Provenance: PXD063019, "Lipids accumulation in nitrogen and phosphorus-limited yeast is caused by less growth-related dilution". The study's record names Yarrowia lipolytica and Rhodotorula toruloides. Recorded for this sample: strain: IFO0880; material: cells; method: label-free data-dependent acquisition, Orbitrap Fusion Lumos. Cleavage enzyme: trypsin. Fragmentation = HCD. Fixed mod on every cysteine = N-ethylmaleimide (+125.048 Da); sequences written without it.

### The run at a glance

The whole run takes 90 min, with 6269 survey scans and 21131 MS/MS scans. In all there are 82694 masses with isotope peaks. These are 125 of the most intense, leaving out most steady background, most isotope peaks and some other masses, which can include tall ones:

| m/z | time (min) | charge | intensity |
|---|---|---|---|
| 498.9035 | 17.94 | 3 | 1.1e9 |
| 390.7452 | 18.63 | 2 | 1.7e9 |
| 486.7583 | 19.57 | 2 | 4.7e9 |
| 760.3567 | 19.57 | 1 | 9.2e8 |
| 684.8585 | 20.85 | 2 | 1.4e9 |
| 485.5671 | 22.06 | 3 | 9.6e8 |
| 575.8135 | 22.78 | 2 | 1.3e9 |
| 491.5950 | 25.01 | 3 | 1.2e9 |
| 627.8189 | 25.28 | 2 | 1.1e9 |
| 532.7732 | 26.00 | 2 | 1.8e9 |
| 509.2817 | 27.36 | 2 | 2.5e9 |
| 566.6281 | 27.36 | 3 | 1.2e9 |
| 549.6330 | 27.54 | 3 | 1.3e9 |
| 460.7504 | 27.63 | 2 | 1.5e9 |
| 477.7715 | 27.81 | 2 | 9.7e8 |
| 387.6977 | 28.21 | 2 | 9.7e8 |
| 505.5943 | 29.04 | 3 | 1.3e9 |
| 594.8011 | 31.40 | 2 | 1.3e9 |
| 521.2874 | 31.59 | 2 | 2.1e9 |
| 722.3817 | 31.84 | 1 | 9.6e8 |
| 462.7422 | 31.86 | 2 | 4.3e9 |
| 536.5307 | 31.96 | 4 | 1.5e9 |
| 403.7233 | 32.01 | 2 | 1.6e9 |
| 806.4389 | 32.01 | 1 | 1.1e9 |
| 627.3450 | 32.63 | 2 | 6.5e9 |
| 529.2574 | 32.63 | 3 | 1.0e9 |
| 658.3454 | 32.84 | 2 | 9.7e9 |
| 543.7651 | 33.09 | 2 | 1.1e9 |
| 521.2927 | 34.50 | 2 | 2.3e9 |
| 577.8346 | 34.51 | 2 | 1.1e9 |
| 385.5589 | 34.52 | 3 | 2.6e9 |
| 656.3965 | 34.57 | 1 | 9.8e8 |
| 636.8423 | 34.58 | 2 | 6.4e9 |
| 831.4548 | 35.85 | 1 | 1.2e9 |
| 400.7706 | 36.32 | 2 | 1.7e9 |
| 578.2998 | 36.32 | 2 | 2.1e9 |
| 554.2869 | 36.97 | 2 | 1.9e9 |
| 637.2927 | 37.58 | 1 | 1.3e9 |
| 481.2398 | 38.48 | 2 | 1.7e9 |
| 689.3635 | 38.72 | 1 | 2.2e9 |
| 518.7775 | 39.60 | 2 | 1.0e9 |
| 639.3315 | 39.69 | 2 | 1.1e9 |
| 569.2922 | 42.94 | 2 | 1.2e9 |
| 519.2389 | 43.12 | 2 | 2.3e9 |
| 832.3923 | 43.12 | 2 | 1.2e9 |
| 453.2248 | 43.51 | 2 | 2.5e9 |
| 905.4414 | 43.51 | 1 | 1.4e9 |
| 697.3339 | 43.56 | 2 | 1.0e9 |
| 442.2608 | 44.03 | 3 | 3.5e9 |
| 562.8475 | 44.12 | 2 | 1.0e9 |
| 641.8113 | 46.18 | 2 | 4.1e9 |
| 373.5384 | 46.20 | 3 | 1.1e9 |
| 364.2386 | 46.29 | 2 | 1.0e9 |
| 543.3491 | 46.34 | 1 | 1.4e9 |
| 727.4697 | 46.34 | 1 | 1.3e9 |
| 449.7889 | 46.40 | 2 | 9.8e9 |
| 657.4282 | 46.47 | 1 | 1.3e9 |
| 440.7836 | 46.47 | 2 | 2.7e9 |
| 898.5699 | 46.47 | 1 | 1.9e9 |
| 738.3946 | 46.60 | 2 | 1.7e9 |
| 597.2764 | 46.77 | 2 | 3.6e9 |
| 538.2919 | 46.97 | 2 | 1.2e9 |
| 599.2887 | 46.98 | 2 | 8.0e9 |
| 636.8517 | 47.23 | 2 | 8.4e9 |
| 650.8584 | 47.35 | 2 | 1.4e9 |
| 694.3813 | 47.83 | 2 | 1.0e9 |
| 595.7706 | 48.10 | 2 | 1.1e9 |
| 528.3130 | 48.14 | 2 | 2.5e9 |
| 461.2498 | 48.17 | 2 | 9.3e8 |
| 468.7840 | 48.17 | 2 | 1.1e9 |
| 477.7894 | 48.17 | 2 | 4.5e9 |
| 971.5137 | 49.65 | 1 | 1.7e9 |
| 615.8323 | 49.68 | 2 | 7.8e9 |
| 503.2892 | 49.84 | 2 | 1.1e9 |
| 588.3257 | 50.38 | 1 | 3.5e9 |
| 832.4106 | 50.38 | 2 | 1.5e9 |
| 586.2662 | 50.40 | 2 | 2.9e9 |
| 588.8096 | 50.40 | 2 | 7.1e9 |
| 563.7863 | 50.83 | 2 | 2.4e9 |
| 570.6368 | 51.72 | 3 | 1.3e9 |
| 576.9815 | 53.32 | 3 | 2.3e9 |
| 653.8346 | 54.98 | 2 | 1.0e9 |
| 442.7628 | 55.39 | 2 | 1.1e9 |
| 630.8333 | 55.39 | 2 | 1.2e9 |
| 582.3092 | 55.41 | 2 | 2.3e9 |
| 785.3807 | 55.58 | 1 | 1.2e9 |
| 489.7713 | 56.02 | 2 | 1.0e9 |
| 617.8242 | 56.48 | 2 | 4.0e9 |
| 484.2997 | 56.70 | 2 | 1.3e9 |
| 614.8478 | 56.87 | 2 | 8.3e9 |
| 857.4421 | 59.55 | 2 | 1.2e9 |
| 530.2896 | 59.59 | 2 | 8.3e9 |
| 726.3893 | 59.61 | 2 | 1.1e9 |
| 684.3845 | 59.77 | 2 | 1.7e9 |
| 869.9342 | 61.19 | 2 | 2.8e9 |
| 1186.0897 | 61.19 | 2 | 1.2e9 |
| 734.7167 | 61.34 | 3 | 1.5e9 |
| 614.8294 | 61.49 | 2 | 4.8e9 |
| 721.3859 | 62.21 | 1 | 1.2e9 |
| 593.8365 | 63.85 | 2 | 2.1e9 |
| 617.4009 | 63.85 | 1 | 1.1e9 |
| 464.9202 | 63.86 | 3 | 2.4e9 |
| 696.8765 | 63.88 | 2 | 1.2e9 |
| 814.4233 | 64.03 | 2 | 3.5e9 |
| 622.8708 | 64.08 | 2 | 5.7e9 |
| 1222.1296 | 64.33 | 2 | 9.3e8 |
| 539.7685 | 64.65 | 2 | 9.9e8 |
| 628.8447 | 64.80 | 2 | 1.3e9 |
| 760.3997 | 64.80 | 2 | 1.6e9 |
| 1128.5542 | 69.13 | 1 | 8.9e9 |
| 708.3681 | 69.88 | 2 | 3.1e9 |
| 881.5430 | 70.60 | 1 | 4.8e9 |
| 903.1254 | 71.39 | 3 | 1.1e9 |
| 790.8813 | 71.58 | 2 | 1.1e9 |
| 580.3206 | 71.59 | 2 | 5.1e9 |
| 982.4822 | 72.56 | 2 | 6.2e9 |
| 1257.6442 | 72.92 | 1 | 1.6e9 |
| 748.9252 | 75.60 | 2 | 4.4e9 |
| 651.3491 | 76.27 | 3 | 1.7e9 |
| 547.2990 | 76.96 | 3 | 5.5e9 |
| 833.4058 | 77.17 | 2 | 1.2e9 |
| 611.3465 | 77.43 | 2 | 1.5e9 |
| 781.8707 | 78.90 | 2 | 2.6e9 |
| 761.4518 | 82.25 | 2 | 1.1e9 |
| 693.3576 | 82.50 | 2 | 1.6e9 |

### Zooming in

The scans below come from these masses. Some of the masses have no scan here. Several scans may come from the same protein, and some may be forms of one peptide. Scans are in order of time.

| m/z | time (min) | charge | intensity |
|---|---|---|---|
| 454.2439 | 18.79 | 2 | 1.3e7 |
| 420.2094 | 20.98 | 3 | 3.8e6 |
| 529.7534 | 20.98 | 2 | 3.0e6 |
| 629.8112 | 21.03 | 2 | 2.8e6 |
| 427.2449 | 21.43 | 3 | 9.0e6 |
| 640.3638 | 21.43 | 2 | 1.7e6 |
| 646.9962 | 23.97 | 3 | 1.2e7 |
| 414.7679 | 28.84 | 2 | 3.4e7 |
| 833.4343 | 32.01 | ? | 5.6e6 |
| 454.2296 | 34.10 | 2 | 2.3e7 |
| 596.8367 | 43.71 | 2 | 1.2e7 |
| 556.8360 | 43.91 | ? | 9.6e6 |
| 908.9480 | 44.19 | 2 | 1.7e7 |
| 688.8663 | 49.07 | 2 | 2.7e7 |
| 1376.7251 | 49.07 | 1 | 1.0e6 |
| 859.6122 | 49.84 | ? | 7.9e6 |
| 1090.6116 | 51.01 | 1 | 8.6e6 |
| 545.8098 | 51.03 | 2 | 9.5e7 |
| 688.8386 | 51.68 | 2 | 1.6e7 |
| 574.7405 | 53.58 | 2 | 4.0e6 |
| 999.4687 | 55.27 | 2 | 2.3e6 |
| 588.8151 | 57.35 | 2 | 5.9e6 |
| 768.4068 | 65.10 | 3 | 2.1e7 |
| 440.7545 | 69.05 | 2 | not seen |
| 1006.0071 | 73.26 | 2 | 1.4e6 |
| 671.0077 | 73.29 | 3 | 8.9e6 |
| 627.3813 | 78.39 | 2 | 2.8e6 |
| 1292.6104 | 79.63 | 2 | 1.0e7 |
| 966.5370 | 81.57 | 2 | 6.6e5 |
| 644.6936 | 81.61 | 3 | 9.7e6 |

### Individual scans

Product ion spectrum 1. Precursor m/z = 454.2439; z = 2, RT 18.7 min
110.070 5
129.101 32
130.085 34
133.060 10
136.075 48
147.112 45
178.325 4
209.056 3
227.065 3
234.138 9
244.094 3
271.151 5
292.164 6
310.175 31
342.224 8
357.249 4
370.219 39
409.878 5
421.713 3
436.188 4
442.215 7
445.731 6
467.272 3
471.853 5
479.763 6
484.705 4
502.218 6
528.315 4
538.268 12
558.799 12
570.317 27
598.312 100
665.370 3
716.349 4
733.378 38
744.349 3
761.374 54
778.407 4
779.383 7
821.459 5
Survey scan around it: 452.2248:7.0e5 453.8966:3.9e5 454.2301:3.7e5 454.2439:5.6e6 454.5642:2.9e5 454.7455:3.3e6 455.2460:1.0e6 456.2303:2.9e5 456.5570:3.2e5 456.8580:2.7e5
Proposed peptide: RNVPMYK [0.75]
From: BY PROTMAP: gi|472582012|gb|EMS19714.1| DUF1445 domain containing protein [Rhodosporidium toruloides NP11] gi|647394397|emb|CDR35626.1| RHTO0S01e03554g1_1 [Rhodosporidium toruloides] (FGENESH: predicted gene_10.202, A0A0K3CIL3), if the peptide is right
Peak labels: 147.112 y1 | 310.175 y2 | 538.268 y4 | 271.151 b2 | 370.219 b3 | 467.272 b4 | 234.138 b4++ | 598.312 b5 | 761.374 b6 | 129.101 y1-H2O | 130.085 y1-NH3 | 292.164 y2-H2O | 744.349 b6-NH3 | 342.224 a3 | 570.317 a5 | 733.378 a6 | 445.731 p-NH3++ | 136.075 immonium Y
Likely co-fragmented peptide: DQGTHGVHGNPLK [z=3] - 244.094 b2 | 357.249 y3 | 528.315 y5 | 665.370 y6 | 821.459 y8

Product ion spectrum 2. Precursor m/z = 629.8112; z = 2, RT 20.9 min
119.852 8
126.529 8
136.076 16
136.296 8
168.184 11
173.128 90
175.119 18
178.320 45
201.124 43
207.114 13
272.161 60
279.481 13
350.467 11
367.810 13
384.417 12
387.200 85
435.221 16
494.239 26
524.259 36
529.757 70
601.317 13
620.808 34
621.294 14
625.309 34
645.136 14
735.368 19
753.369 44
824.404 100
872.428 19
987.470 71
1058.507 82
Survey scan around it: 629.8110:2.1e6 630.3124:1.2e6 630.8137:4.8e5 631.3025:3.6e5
Proposed peptide: SLAYAQTHPDR [0.99]
From: Proline iminopeptidase (AAT19DRAFT_8952, A0A2T0AIR6)
Peak labels: 175.119 y1 | 387.200 y3 | 524.259 y4 | 625.309 y5 | 753.369 y6 | 824.404 y7 | 987.470 y8 | 494.239 y8++ | 1058.507 y9 | 529.757 y9++ | 201.124 b2 | 272.161 b3 | 435.221 b4 | 735.368 b7 | 872.428 b8 | 173.128 a2 | 620.808 p-H2O++ | 621.294 p-NH3++ | 136.076 immonium Y

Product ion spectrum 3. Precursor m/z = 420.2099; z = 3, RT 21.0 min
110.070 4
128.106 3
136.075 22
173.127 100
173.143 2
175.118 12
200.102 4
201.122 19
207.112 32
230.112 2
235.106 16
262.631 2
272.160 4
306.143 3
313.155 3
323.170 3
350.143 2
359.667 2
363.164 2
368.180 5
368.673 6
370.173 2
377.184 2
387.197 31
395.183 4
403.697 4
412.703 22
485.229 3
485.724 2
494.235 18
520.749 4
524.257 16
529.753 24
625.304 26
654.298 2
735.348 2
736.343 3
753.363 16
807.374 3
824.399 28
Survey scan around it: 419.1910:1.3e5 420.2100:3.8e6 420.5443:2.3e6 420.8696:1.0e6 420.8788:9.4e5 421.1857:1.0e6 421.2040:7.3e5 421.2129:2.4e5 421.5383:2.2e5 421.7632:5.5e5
The same neutral mass as scan 2, at another charge and at about the same time. Shared peaks include that scan's y1, y3, y4, y5, y6, y7, y8++ and y9++.
Proposed peptide: SLAYAQTHPDR [0.99]
From: Proline iminopeptidase (AAT19DRAFT_8952, A0A2T0AIR6)
Peak labels: 175.118 y1 | 387.197 y3 | 524.257 y4 | 262.631 y4++ | 625.304 y5 | 313.155 y5++ | 753.363 y6 | 377.184 y6++ | 824.399 y7 | 412.703 y7++ | 494.235 y8++ | 529.753 y9++ | 201.122 b2 | 272.160 b3 | 370.173 y3-NH3 | 735.348 y6-H2O | 368.180 y6-H2O++ | 368.673 y6-NH3++ | 807.374 y7-NH3 | 403.697 y7-H2O++ | 485.229 y8-H2O++ | 485.724 y8-NH3++ | 520.749 y9-H2O++ | 173.127 a2 | 200.102 AQ internal | 207.112 AY-CO internal | 230.112 QT internal | 235.106 AY internal | 306.143 AYA internal | 350.143 HPD internal | 363.164 YAQ internal | 110.070 immonium H | 136.075 immonium Y

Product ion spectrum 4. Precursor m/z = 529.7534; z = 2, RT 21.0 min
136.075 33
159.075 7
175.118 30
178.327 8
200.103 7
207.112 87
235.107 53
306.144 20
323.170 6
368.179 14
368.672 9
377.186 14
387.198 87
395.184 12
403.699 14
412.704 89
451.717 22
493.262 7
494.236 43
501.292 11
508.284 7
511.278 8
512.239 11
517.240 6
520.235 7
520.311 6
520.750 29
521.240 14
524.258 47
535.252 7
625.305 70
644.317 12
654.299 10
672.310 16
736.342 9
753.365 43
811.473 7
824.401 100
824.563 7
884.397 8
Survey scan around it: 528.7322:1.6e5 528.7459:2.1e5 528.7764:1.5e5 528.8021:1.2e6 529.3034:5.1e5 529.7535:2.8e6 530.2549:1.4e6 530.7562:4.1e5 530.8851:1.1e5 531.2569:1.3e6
Against scan 2, this peptide measures about 200.12 Da lighter. Recurring here: that scan's y1, y3, y4, y5, y6, y7 and y8++. Shifted by that mass: scan 2's b4 to 235.107 (b2 here), b7 to 535.252 (b5 here), b8 to 672.310 (b6 here).
Proposed peptide: AYAQTHPDR [0.99]
From: Proline iminopeptidase (AAT19DRAFT_8952, A0A2T0AIR6)
Peak labels: 175.118 y1 | 387.198 y3 | 524.258 y4 | 625.305 y5 | 753.365 y6 | 377.186 y6++ | 824.401 y7 | 412.704 y7++ | 494.236 y8++ | 235.107 b2 | 306.144 b3 | 535.252 b5 | 672.310 b6 | 884.397 b8 | 736.342 y6-NH3 | 368.179 y6-H2O++ | 368.672 y6-NH3++ | 403.699 y7-H2O++ | 517.240 b5-H2O | 654.299 b6-H2O | 207.112 a2 | 644.317 a6 | 520.750 p-H2O++ | 521.240 p-NH3++ | 200.103 AQ internal | 136.075 immonium Y

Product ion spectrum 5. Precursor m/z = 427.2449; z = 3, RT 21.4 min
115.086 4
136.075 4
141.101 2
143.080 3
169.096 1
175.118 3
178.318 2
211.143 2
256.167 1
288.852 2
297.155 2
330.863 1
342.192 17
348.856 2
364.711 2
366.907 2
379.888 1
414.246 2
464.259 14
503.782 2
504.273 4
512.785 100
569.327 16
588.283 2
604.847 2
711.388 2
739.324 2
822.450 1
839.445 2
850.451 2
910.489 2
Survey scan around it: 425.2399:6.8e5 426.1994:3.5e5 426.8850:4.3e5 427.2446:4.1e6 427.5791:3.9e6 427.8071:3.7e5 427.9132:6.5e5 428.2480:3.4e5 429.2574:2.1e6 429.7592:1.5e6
Proposed peptide: AALPAQSARPAAR [0.99]
From: FGENESH: predicted gene_8.469 protein (FGENESH: predicted gene_8.469, A0A0K3CIG6)
Peak labels: 175.118 y1 | 414.246 y4 | 364.711 y7++ | 464.259 y9++ | 512.785 y10++ | 342.192 y10+++ | 569.327 y11++ | 379.888 y11+++ | 604.847 y12++ | 143.080 b2 | 256.167 b3 | 711.388 y7-NH3 | 839.445 y8-NH3 | 910.489 y9-NH3 | 503.782 y10-H2O++ | 504.273 y10-NH3++ | 115.086 a2 | 141.101 PA-CO internal | 169.096 PA internal | 211.143 LP internal | 297.155 PAQ internal

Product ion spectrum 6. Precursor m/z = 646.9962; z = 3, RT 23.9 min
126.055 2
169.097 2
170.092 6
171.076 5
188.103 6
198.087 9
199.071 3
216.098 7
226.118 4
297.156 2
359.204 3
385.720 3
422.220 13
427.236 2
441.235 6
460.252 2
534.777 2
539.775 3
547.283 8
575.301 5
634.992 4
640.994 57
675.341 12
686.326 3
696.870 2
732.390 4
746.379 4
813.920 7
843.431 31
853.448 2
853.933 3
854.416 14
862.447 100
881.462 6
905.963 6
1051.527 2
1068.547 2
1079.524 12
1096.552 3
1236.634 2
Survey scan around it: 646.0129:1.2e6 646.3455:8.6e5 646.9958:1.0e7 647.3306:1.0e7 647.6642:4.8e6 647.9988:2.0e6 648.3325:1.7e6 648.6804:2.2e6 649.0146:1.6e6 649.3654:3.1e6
Proposed peptide: QSPYARPAPQPAQSTPSR [0.99]
From: FGENESH: predicted gene_8.469 protein (FGENESH: predicted gene_8.469, A0A0K3CIG6)
Peak labels: 359.204 y3 | 460.252 y4 | 547.283 y5 | 675.341 y6 | 746.379 y7 | 843.431 y8 | 422.220 y8++ | 1068.547 y10 | 534.777 y10++ | 1236.634 y12 | 696.870 y13++ | 732.390 y14++ | 813.920 y15++ | 862.447 y16++ | 575.301 y16+++ | 905.963 y17++ | 216.098 b2 | 1096.552 b10 | 853.933 y16-NH3++ | 198.087 b2-H2O | 199.071 b2-NH3 | 686.326 b6-NH3 | 854.416 b8-NH3 | 1079.524 b10-NH3 | 539.775 b10-H2O++ | 188.103 a2 | 640.994 p-H2O+++ | 169.097 PA internal | 226.118 PQ internal | 297.156 APQ internal

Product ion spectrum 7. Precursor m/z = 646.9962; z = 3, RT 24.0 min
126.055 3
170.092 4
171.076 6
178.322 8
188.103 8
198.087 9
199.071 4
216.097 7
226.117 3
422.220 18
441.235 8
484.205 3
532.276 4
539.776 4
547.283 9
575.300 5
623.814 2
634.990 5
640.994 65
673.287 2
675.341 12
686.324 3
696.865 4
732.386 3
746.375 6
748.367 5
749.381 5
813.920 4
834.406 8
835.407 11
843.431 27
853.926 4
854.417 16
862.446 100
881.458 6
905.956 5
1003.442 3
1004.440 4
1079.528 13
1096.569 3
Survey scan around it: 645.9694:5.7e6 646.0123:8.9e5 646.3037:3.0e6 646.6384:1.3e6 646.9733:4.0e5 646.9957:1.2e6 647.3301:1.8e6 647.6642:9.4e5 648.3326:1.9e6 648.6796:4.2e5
Same precursor as scan 6 and at about the same time. The peaks in common include scan 6's y7, y8, y8++, y14++, y15++, y16++, y16+++ and y17++.
Proposed peptide: QSPYARPAPQPAQSTPSR [0.90]
From: FGENESH: predicted gene_8.469 protein (FGENESH: predicted gene_8.469, A0A0K3CIG6)
Peak labels: 547.283 y5 | 675.341 y6 | 746.375 y7 | 843.431 y8 | 422.220 y8++ | 732.386 y14++ | 813.920 y15++ | 862.446 y16++ | 575.300 y16+++ | 905.956 y17++ | 216.097 b2 | 696.865 b13++ | 853.926 y16-NH3++ | 198.087 b2-H2O | 199.071 b2-NH3 | 686.324 b6-NH3 | 854.417 b8-NH3 | 1079.528 b10-NH3 | 539.776 b10-H2O++ | 623.814 b12-H2O++ | 188.103 a2 | 640.994 p-H2O+++ | 226.117 PQ internal

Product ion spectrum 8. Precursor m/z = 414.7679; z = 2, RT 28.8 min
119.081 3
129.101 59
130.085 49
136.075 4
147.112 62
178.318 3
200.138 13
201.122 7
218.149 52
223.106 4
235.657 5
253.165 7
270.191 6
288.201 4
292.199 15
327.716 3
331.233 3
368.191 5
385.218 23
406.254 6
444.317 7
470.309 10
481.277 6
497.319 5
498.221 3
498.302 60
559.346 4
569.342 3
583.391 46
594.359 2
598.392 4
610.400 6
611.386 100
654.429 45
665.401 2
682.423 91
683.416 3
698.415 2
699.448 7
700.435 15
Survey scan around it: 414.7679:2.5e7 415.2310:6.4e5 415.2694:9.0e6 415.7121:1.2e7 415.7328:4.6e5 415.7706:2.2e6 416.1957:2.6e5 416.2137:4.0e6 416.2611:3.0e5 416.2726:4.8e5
Proposed peptide: LRDLIAK [0.60]; or LRDILAK [0.30]
From: U4/U6 snRNP-specific spliceosomal protein (AAT19DRAFT_11524, A0A2S9ZX13)
Peak labels (first sequence): 147.112 y1 | 218.149 y2 | 331.233 y3 | 444.317 y4 | 559.346 y5 | 270.191 b2 | 385.218 b3 | 498.302 b4 | 611.386 b5 | 682.423 b6 | 129.101 y1-H2O | 130.085 y1-NH3 | 200.138 y2-H2O | 201.122 y2-NH3 | 698.415 y6-NH3 | 253.165 b2-NH3 | 368.191 b3-NH3 | 481.277 b4-NH3 | 594.359 b5-NH3 | 665.401 b6-NH3 | 470.309 a4 | 583.391 a5 | 654.429 a6 | 406.254 p-NH3++

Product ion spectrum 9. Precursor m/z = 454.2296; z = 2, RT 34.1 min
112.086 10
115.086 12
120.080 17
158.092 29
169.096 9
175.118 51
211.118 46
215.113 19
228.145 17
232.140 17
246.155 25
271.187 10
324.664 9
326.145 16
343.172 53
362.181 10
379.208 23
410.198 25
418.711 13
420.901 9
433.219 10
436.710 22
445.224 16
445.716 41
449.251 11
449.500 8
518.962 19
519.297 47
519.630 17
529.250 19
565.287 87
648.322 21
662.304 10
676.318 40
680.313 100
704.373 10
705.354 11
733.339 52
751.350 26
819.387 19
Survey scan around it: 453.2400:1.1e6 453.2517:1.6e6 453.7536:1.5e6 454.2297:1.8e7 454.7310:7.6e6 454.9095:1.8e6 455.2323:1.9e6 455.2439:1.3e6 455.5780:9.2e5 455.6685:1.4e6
Proposed peptide: ARDWFGR [0.99]
From: PRP1 splicing factor, N-terminal-domain containing protein (FGENESH: predicted gene_11.152, A0A0K3CMW4)
Peak labels: 175.118 y1 | 232.140 y2 | 379.208 y3 | 565.287 y4 | 680.313 y5 | 418.711 y6++ | 228.145 b2 | 343.172 b3 | 529.250 b4 | 676.318 b5 | 733.339 b6 | 158.092 y1-NH3 | 215.113 y2-NH3 | 362.181 y3-NH3 | 662.304 y5-H2O | 819.387 y6-NH3 | 410.198 y6-NH3++ | 211.118 b2-NH3 | 326.145 b3-NH3 | 648.322 a5 | 445.224 p-H2O++ | 445.716 p-NH3++ | 112.086 immonium R-NH3 | 120.080 immonium F

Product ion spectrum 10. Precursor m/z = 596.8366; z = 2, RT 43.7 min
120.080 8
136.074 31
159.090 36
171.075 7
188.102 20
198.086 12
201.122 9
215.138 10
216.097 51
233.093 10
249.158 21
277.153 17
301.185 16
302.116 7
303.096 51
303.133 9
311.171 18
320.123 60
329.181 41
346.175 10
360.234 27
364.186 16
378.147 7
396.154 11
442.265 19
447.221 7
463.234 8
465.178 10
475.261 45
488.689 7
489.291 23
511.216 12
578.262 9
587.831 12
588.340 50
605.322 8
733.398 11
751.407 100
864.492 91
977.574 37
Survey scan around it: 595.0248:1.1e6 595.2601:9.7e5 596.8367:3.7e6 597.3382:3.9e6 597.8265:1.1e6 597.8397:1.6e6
Proposed peptide: NTLLYIN[Deamidated]GRK [0.98]
From: Vacuolar protein sorting-associated protein 35 (FGENESH: predicted gene_13.82, A0A0K3CT53)
Peak labels: 360.234 y3 | 475.261 y4 | 588.340 y5 | 751.407 y6 | 864.492 y7 | 977.574 y8 | 489.291 y8++ | 216.097 b2 | 329.181 b3 | 442.265 b4 | 605.322 b5 | 198.086 b2-H2O | 311.171 b3-H2O | 188.102 a2 | 301.185 a3 | 587.831 p-H2O++ | 215.138 TL internal | 249.158 LY-CO internal | 277.153 LY internal | 136.074 immonium Y

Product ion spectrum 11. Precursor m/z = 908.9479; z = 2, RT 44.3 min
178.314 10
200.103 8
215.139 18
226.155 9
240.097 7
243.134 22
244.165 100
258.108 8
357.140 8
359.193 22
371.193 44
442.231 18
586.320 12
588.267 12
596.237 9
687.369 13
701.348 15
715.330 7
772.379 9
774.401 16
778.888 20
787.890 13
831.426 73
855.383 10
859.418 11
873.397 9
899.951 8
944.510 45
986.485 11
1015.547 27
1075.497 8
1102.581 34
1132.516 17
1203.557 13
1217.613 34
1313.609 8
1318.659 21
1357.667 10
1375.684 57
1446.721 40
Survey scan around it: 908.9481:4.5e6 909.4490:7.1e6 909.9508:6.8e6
Proposed peptide: LEQAGTDSALGSTNIDPK [0.99]
From: PRP1 splicing factor, N-terminal-domain containing protein (FGENESH: predicted gene_11.152, A0A0K3CMW4)
Peak labels: 244.165 y2 | 359.193 y3 | 586.320 y5 | 687.369 y6 | 774.401 y7 | 831.426 y8 | 944.510 y9 | 1015.547 y10 | 1102.581 y11 | 1217.613 y12 | 1318.659 y13 | 1375.684 y14 | 1446.721 y15 | 787.890 y16++ | 243.134 b2 | 371.193 b3 | 442.231 b4 | 715.330 b7 | 873.397 b9 | 986.485 b10 | 226.155 y2-H2O | 1357.667 y14-H2O | 778.888 y16-H2O++ | 855.383 b9-H2O | 215.139 a2 | 899.951 p-H2O++ | 200.103 QA internal | 240.097 EQ-H2O internal | 258.108 EQ internal

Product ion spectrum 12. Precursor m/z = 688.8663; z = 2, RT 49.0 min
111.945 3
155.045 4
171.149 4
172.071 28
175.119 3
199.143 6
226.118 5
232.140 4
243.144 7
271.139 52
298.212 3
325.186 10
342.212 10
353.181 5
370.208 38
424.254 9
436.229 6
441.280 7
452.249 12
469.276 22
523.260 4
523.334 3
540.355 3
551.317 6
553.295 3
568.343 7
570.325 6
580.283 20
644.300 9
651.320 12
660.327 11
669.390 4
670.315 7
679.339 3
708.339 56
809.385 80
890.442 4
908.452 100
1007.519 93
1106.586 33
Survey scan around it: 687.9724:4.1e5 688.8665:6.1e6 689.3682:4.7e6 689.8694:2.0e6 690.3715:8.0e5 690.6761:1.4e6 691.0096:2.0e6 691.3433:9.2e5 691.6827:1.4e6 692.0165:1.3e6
Proposed peptide: GNVVVVTGAGSGFGR [0.99]
From: Short-chain dehydrogenase/reductase SDR family protein (FGENESH: predicted gene_1.637, A0A0K3CCB9)
Peak labels: 175.119 y1 | 232.140 y2 | 436.229 y4 | 523.260 y5 | 580.283 y6 | 651.320 y7 | 708.339 y8 | 809.385 y9 | 908.452 y10 | 1007.519 y11 | 1106.586 y12 | 172.071 b2 | 271.139 b3 | 370.208 b4 | 469.276 b5 | 568.343 b6 | 669.390 b7 | 890.442 y10-H2O | 155.045 b2-NH3 | 353.181 b4-NH3 | 452.249 b5-NH3 | 551.317 b6-NH3 | 243.144 a3 | 342.212 a4 | 441.280 a5 | 171.149 VV-CO internal | 199.143 VV internal | 298.212 VVV internal

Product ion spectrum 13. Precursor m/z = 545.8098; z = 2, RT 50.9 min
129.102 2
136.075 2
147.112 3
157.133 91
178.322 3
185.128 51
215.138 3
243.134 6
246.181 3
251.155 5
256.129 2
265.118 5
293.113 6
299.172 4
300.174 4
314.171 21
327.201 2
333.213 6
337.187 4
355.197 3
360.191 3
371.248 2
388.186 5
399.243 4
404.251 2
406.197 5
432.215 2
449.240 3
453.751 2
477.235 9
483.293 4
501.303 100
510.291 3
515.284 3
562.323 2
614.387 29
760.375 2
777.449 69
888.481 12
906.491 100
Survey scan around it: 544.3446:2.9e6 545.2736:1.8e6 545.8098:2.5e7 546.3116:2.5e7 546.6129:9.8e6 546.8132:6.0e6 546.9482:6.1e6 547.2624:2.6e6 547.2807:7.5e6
Proposed peptide: ALEYIPASVK [0.99]
From: PRP1 splicing factor, N-terminal-domain containing protein (FGENESH: predicted gene_11.152, A0A0K3CMW4)
Peak labels: 147.112 y1 | 246.181 y2 | 333.213 y3 | 404.251 y4 | 501.303 y5 | 251.155 y5++ | 614.387 y6 | 777.449 y7 | 906.491 y8 | 453.751 y8++ | 510.291 y9++ | 185.128 b2 | 314.171 b3 | 477.235 b4 | 129.102 y1-H2O | 483.293 y5-H2O | 888.481 y8-H2O | 157.133 a2 | 449.240 a4 | 215.138 LE-CO internal | 243.134 LE internal | 256.129 PAS internal | 265.118 EY-CO internal | 293.113 EY internal | 355.197 PASV internal | 388.186 LEY-H2O internal | 406.197 LEY internal | 136.075 immonium Y

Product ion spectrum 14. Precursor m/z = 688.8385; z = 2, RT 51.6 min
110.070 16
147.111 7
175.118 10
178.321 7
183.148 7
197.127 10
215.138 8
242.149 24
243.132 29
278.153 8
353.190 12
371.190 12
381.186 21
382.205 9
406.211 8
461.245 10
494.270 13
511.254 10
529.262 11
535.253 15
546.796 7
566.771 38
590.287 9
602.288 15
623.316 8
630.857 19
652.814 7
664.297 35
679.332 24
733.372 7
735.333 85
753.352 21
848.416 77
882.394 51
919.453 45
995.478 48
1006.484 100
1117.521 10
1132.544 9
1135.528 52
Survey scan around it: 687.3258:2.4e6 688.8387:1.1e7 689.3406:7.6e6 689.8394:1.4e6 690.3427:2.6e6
Proposed peptide: GALESALAEEQMK [0.99]
From: PRP1 splicing factor, N-terminal-domain containing protein (FGENESH: predicted gene_11.152, A0A0K3CMW4)
Peak labels: 147.111 y1 | 278.153 y2 | 406.211 y3 | 535.253 y4 | 664.297 y5 | 735.333 y6 | 848.416 y7 | 919.453 y8 | 1006.484 y9 | 1135.528 y10 | 242.149 b3 | 371.190 b4 | 529.262 b6 | 1117.521 y10-H2O | 511.254 b6-H2O | 215.138 LE-CO internal | 243.132 LE internal

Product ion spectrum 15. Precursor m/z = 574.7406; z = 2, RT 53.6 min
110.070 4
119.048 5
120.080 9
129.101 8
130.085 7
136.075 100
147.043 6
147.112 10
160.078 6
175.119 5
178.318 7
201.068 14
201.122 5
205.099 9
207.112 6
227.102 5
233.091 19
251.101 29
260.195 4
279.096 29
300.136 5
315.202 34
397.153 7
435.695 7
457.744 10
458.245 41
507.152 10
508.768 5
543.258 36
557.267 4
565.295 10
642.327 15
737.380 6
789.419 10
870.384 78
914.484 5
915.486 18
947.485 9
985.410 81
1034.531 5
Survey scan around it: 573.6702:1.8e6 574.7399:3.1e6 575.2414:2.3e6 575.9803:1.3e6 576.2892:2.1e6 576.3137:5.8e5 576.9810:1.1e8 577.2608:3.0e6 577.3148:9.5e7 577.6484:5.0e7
Proposed peptide: YDCVCPAK [0.99]
From: Proline iminopeptidase (AAT19DRAFT_8952, A0A2T0AIR6)
Peak labels: 147.112 y1 | 315.202 y3 | 543.258 y4 | 642.327 y5 | 870.384 y6 | 435.695 y6++ | 985.410 y7 | 279.096 b2 | 507.152 b3 | 129.101 y1-H2O | 130.085 y1-NH3 | 201.122 y2-NH3 | 251.101 a2 | 397.153 CPA internal | 136.075 immonium Y

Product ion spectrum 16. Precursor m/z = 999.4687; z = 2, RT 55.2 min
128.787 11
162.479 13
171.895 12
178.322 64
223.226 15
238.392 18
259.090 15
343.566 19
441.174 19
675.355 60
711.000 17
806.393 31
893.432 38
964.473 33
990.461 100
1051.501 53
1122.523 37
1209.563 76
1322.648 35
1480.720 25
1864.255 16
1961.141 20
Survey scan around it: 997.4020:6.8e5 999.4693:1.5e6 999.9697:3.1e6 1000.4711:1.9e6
Proposed peptide: QAGSSSGTLSASASMPNFAAR [0.90]
From: FGENESH: predicted gene_8.469 protein (FGENESH: predicted gene_8.469, A0A0K3CIG6)
Peak labels: 675.355 y6 | 806.393 y7 | 893.432 y8 | 964.473 y9 | 1051.501 y10 | 1122.523 y11 | 1209.563 y12 | 1322.648 y13 | 1480.720 y15 | 990.461 p-H2O++

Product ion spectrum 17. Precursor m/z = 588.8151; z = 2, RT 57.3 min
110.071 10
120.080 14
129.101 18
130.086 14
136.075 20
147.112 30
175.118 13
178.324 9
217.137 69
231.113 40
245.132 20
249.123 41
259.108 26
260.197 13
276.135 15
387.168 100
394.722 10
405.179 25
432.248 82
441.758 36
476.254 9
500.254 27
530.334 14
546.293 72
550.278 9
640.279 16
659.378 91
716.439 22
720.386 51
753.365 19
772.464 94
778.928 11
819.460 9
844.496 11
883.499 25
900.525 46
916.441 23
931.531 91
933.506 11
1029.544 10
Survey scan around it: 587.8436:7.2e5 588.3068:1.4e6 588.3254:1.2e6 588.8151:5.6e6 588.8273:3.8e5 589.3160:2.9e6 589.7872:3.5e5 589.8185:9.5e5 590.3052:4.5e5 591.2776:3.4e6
Proposed peptide: EFQLLNPSTK [0.99]
From: Nucleolar rRNA processing-related protein (AAT19DRAFT_14889, A0A2T0A9E1)
Peak labels: 147.112 y1 | 432.248 y4 | 546.293 y5 | 659.378 y6 | 772.464 y7 | 900.525 y8 | 405.179 b3 | 130.086 y1-NH3 | 883.499 y8-NH3 | 441.758 y8-H2O++ | 259.108 b2-H2O | 387.168 b3-H2O | 500.254 b4-H2O | 249.123 a2 | 276.135 FQ internal | 120.080 immonium F

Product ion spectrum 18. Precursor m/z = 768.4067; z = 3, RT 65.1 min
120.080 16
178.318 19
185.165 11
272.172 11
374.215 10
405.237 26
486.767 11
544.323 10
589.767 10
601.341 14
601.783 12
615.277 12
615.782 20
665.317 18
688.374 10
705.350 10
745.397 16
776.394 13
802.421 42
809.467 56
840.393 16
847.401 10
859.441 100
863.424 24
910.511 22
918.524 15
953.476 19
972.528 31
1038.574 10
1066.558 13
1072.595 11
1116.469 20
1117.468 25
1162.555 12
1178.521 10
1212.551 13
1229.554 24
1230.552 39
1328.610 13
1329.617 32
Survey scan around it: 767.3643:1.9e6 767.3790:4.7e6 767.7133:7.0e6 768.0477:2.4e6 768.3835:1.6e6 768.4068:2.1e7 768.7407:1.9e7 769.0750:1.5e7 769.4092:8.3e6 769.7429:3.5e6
Proposed peptide: LHMMQAQLLQAQTPPNLAAAR [0.90]
From: PRP1 splicing factor, N-terminal-domain containing protein (FGENESH: predicted gene_11.152, A0A0K3CMW4)
Peak labels: 809.467 y8 | 405.237 y8++ | 910.511 y9 | 1038.574 y10 | 840.393 b7 | 953.476 b8 | 1066.558 b9
Likely co-fragmented peptide: ETGGENHYDLIVIGGGSGGLGAAR [z=3] - 374.215 y4 | 544.323 y6 | 601.341 y7 | 688.374 y8 | 745.397 y9 | 802.421 y10 | 859.441 y11 | 972.528 y12 | 1116.469 b10 | 1229.554 b11 | 1328.610 b12

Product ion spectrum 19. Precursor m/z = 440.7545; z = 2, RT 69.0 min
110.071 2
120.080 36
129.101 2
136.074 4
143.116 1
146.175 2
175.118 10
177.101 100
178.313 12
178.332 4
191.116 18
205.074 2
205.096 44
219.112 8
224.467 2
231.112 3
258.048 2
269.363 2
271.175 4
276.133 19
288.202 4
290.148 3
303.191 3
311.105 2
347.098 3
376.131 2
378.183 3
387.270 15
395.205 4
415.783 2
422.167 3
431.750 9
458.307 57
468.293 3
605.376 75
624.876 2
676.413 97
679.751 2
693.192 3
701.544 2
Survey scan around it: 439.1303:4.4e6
Proposed peptide: GFAFAVLR [0.99]
From: XRRM domain-containing protein (FGENESH: predicted gene_15.67, A0A0K3CR33)
Peak labels: 175.118 y1 | 288.202 y2 | 387.270 y3 | 458.307 y4 | 605.376 y5 | 303.191 y5++ | 676.413 y6 | 205.096 b2 | 276.133 b3 | 271.175 y2-NH3 | 177.101 a2 | 431.750 p-H2O++ | 191.116 FA-CO internal | 219.112 FA internal | 290.148 AFA internal | 120.080 immonium F

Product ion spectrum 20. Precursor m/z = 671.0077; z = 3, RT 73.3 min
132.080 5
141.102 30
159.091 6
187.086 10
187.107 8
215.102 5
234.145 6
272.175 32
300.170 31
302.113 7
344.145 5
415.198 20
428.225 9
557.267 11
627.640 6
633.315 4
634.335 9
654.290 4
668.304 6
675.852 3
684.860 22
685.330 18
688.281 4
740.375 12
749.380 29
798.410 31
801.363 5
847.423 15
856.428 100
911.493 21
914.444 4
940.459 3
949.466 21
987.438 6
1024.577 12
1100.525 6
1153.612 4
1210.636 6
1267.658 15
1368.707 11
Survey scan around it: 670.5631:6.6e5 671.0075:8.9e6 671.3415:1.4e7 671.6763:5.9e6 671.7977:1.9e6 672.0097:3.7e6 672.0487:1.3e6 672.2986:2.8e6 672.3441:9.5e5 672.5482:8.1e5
Proposed peptide: LWDVETGGELLLQEGHSK [0.99]
From: U4/U6 snRNP-specific spliceosomal protein (AAT19DRAFT_11524, A0A2S9ZX13)
Peak labels: 234.145 y2 | 428.225 y4 | 557.267 y5 | 685.330 y6 | 798.410 y7 | 911.493 y8 | 1024.577 y9 | 1153.612 y10 | 1210.636 y11 | 1267.658 y12 | 634.335 y12++ | 1368.707 y13 | 684.860 y13++ | 749.380 y14++ | 856.428 y16++ | 949.466 y17++ | 633.315 y17+++ | 300.170 b2 | 415.198 b3 | 987.438 b9 | 1100.525 b10 | 668.304 y6-NH3 | 675.852 y13-H2O++ | 740.375 y14-H2O++ | 847.423 y16-H2O++ | 940.459 y17-H2O++ | 272.175 a2 | 187.107 DV-CO internal | 215.102 DV internal | 302.113 WD internal | 344.145 DVE internal | 159.091 immonium W

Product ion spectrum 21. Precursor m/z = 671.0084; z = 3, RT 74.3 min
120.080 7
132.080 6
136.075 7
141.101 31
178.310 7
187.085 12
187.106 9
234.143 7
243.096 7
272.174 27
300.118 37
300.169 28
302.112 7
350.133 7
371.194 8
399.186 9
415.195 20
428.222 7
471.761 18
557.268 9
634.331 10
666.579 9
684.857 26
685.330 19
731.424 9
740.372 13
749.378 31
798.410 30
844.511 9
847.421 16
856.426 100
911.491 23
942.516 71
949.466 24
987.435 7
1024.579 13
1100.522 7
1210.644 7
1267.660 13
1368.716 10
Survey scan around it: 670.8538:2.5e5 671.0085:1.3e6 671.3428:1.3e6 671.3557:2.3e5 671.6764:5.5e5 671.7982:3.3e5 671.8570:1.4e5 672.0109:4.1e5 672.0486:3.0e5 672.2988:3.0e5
The same precursor as scan 20. The peaks in common include scan 20's y11, y12, y12++, y13, y13++, y14++, y16++ and y17++.
Proposed peptide: LWDVETGGELLLQEGHSK [0.99]
From: U4/U6 snRNP-specific spliceosomal protein (AAT19DRAFT_11524, A0A2S9ZX13)
Peak labels: 234.143 y2 | 428.222 y4 | 557.268 y5 | 685.330 y6 | 798.410 y7 | 911.491 y8 | 1024.579 y9 | 1210.644 y11 | 1267.660 y12 | 634.331 y12++ | 1368.716 y13 | 684.857 y13++ | 749.378 y14++ | 856.426 y16++ | 949.466 y17++ | 300.169 b2 | 415.195 b3 | 987.435 b9 | 1100.522 b10 | 740.372 y14-H2O++ | 847.421 y16-H2O++ | 272.174 a2 | 302.112 WD internal | 371.194 LQE internal

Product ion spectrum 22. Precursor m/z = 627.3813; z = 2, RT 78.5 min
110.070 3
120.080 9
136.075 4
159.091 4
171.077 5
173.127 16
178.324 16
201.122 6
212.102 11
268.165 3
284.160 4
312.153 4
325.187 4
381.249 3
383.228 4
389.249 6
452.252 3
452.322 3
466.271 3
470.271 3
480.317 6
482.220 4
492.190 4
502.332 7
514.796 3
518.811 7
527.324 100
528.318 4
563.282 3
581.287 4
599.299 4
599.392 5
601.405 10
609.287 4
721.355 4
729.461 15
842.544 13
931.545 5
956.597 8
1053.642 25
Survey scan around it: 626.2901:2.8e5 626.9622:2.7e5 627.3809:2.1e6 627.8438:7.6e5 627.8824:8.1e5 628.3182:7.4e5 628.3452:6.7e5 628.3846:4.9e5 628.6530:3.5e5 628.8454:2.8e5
Proposed peptide: SLPNLQVLTLR [0.99]
From: Proteophosphoglycan ppg4 (FGENESH: predicted gene_9.323, A0A0K3CPK0)
Peak labels: 389.249 y3 | 502.332 y4 | 601.405 y5 | 729.461 y6 | 842.544 y7 | 956.597 y8 | 1053.642 y9 | 527.324 y9++ | 201.122 b2 | 518.811 y9-NH3++ | 173.127 a2 | 212.102 PN internal | 325.187 LPN internal

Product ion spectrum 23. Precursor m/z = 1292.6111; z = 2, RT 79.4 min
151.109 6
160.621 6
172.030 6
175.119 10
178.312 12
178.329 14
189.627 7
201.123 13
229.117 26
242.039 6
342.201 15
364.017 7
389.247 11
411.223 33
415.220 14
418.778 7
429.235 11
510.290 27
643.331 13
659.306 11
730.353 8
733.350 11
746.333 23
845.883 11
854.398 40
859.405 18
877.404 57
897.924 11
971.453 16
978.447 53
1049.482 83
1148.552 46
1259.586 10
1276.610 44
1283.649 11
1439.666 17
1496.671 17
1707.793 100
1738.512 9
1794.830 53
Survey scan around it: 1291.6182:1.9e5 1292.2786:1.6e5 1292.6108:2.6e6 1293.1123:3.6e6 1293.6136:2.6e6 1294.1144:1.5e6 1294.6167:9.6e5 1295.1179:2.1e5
Proposed peptide: DILSVDFSPNGYQVATGSNDDTIR [0.99]
From: U4/U6 snRNP-specific spliceosomal protein (AAT19DRAFT_11524, A0A2S9ZX13)
Peak labels: 175.119 y1 | 389.247 y3 | 733.350 y6 | 877.404 y8 | 978.447 y9 | 1049.482 y10 | 1148.552 y11 | 1276.610 y12 | 1439.666 y13 | 1496.671 y14 | 854.398 y16++ | 1794.830 y17 | 897.924 y17++ | 971.453 y18++ | 229.117 b2 | 342.201 b3 | 429.235 b4 | 643.331 b6 | 1707.793 b16 | 1259.586 y12-NH3 | 845.883 y16-NH3++ | 411.223 b4-H2O | 510.290 b5-H2O | 859.405 b8-H2O | 201.123 a2 | 415.220 LSVD internal

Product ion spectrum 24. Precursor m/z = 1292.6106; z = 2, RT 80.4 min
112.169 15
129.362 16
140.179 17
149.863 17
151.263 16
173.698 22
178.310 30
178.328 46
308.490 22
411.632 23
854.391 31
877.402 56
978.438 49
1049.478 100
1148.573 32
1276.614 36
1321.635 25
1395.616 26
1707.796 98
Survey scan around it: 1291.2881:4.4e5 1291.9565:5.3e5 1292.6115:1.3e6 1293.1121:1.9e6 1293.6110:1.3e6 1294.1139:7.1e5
Same precursor as scan 23. Shared peaks include scan 23's b16, y8, y9, y10, y11, y12 and y16++.
Proposed peptide: DILSVDFSPNGYQVATGSNDDTIR [0.90]
From: U4/U6 snRNP-specific spliceosomal protein (AAT19DRAFT_11524, A0A2S9ZX13)
Peak labels: 877.402 y8 | 978.438 y9 | 1049.478 y10 | 1148.573 y11 | 1276.614 y12 | 854.391 y16++ | 1707.796 b16

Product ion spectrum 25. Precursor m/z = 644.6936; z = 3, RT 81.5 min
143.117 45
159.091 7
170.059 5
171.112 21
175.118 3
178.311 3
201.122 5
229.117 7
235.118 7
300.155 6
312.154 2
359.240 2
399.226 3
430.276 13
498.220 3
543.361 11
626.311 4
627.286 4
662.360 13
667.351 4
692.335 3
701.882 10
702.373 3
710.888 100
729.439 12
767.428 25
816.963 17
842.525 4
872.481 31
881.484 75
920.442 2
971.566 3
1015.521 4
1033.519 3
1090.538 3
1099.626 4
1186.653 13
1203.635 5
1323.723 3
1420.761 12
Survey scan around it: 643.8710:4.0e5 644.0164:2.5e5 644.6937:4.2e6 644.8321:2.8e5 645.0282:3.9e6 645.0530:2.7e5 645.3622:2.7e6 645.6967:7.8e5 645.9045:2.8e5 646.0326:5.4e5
Proposed peptide: AVEVIPHSQELWLALAR [0.99]
From: PRP1 splicing factor, N-terminal-domain containing protein (FGENESH: predicted gene_11.152, A0A0K3CMW4)
Peak labels: 175.118 y1 | 359.240 y3 | 430.276 y4 | 543.361 y5 | 729.439 y6 | 842.525 y7 | 971.566 y8 | 1099.626 y9 | 1186.653 y10 | 1323.723 y11 | 662.360 y11++ | 1420.761 y12 | 710.888 y12++ | 767.428 y13++ | 816.963 y14++ | 881.484 y15++ | 171.112 b2 | 300.155 b3 | 399.226 b4 | 1203.635 b11 | 701.882 y12-H2O++ | 702.373 y12-NH3++ | 872.481 y15-H2O++ | 143.117 a2 | 201.122 VE-CO internal | 229.117 VE internal | 235.118 PH internal | 692.335 PHSQEL internal | 159.091 immonium W

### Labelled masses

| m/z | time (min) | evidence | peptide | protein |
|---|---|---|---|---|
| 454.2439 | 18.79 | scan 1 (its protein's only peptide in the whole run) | RNVPMYK (uncertain) | BY PROTMAP: gi|472582012|gb|EMS19714.1| DUF1445 domain containing protein [Rhodosporidium toruloides NP11] gi|647394397|emb|CDR35626.1| RHTO0S01e03554g1_1 [Rhodosporidium toruloides] (A0A0K3CIL3), if the peptide is right (rests on one peptide) |
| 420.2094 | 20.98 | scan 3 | SLAYAQTHPDR | Proline iminopeptidase (A0A2T0AIR6) |
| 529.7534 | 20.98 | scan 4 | AYAQTHPDR | Proline iminopeptidase (A0A2T0AIR6) |
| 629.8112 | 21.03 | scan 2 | SLAYAQTHPDR | Proline iminopeptidase (A0A2T0AIR6) |
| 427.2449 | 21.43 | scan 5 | AALPAQSARPAAR | FGENESH: predicted gene_8.469 protein (A0A0K3CIG6) |
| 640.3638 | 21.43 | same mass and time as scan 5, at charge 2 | AALPAQSARPAAR | FGENESH: predicted gene_8.469 protein (A0A0K3CIG6) |
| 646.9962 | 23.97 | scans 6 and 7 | QSPYARPAPQPAQSTPSR | FGENESH: predicted gene_8.469 protein (A0A0K3CIG6) |
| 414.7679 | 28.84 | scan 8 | LRDLIAK (I or L uncertain) | U4/U6 snRNP-specific spliceosomal protein (A0A2S9ZX13) |
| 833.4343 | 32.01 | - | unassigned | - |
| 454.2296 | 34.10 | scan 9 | ARDWFGR | PRP1 splicing factor, N-terminal-domain containing protein (A0A0K3CMW4) |
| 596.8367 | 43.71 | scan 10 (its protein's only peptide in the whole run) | NTLLYIN[Deamidated]GRK | Vacuolar protein sorting-associated protein 35 (A0A0K3CT53) (rests on one peptide) |
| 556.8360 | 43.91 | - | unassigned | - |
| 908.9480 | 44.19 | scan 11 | LEQAGTDSALGSTNIDPK | PRP1 splicing factor, N-terminal-domain containing protein (A0A0K3CMW4) |
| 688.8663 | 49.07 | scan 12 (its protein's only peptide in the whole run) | GNVVVVTGAGSGFGR | Short-chain dehydrogenase/reductase SDR family protein (A0A0K3CCB9) (rests on one peptide) |
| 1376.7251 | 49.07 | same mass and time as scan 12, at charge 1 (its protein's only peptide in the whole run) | GNVVVVTGAGSGFGR | Short-chain dehydrogenase/reductase SDR family protein (A0A0K3CCB9) (rests on one peptide) |
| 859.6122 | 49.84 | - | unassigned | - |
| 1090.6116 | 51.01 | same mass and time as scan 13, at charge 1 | ALEYIPASVK | PRP1 splicing factor, N-terminal-domain containing protein (A0A0K3CMW4) |
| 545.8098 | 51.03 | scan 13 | ALEYIPASVK | PRP1 splicing factor, N-terminal-domain containing protein (A0A0K3CMW4) |
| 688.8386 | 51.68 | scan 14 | GALESALAEEQMK | PRP1 splicing factor, N-terminal-domain containing protein (A0A0K3CMW4) |
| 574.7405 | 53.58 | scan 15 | YDCVCPAK | Proline iminopeptidase (A0A2T0AIR6) |
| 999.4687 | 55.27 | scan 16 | QAGSSSGTLSASASMPNFAAR | FGENESH: predicted gene_8.469 protein (A0A0K3CIG6) |
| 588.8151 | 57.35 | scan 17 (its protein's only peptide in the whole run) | EFQLLNPSTK | Nucleolar rRNA processing-related protein (A0A2T0A9E1) (rests on one peptide) |
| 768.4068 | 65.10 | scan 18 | LHMMQAQLLQAQTPPNLAAAR | PRP1 splicing factor, N-terminal-domain containing protein (A0A0K3CMW4) |
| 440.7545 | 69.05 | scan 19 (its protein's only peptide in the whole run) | GFAFAVLR | XRRM domain-containing protein (A0A0K3CR33) (rests on one peptide) |
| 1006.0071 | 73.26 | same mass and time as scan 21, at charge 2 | LWDVETGGELLLQEGHSK | U4/U6 snRNP-specific spliceosomal protein (A0A2S9ZX13) |
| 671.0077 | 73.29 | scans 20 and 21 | LWDVETGGELLLQEGHSK | U4/U6 snRNP-specific spliceosomal protein (A0A2S9ZX13) |
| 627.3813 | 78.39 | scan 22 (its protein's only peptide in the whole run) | SLPNLQVLTLR | Proteophosphoglycan ppg4 (A0A0K3CPK0) (rests on one peptide) |
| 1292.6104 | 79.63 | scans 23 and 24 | DILSVDFSPNGYQVATGSNDDTIR | U4/U6 snRNP-specific spliceosomal protein (A0A2S9ZX13) |
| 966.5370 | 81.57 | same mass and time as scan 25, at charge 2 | AVEVIPHSQELWLALAR | PRP1 splicing factor, N-terminal-domain containing protein (A0A0K3CMW4) |
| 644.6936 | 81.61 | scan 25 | AVEVIPHSQELWLALAR | PRP1 splicing factor, N-terminal-domain containing protein (A0A0K3CMW4) |

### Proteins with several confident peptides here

- Scans 2, 3, 4 and 15: 3 peptides of Proline iminopeptidase (AAT19DRAFT_8952, A0A2T0AIR6). These scans cover residues 145-155 and 296-303 of its 347 residues.
- Scans 5, 6, 7 and 16: 3 peptides of FGENESH: predicted gene_8.469 protein (FGENESH: predicted gene_8.469, A0A0K3CIG6). These scans cover residues 18-35, 141-161 and 353-365 of its 745 residues.
- Scans 8, 20, 21, 23 and 24: 3 peptides of U4/U6 snRNP-specific spliceosomal protein (AAT19DRAFT_11524, A0A2S9ZX13). These scans cover residues 77-83, 297-314 and 357-380 of its 532 residues.
- Scans 9, 11, 13, 14, 18 and 25: 6 peptides of PRP1 splicing factor, N-terminal-domain containing protein (FGENESH: predicted gene_11.152, A0A0K3CMW4). These scans cover residues 179-191, 219-236, 361-370, 392-408, 677-697 and 827-833 of its 906 residues.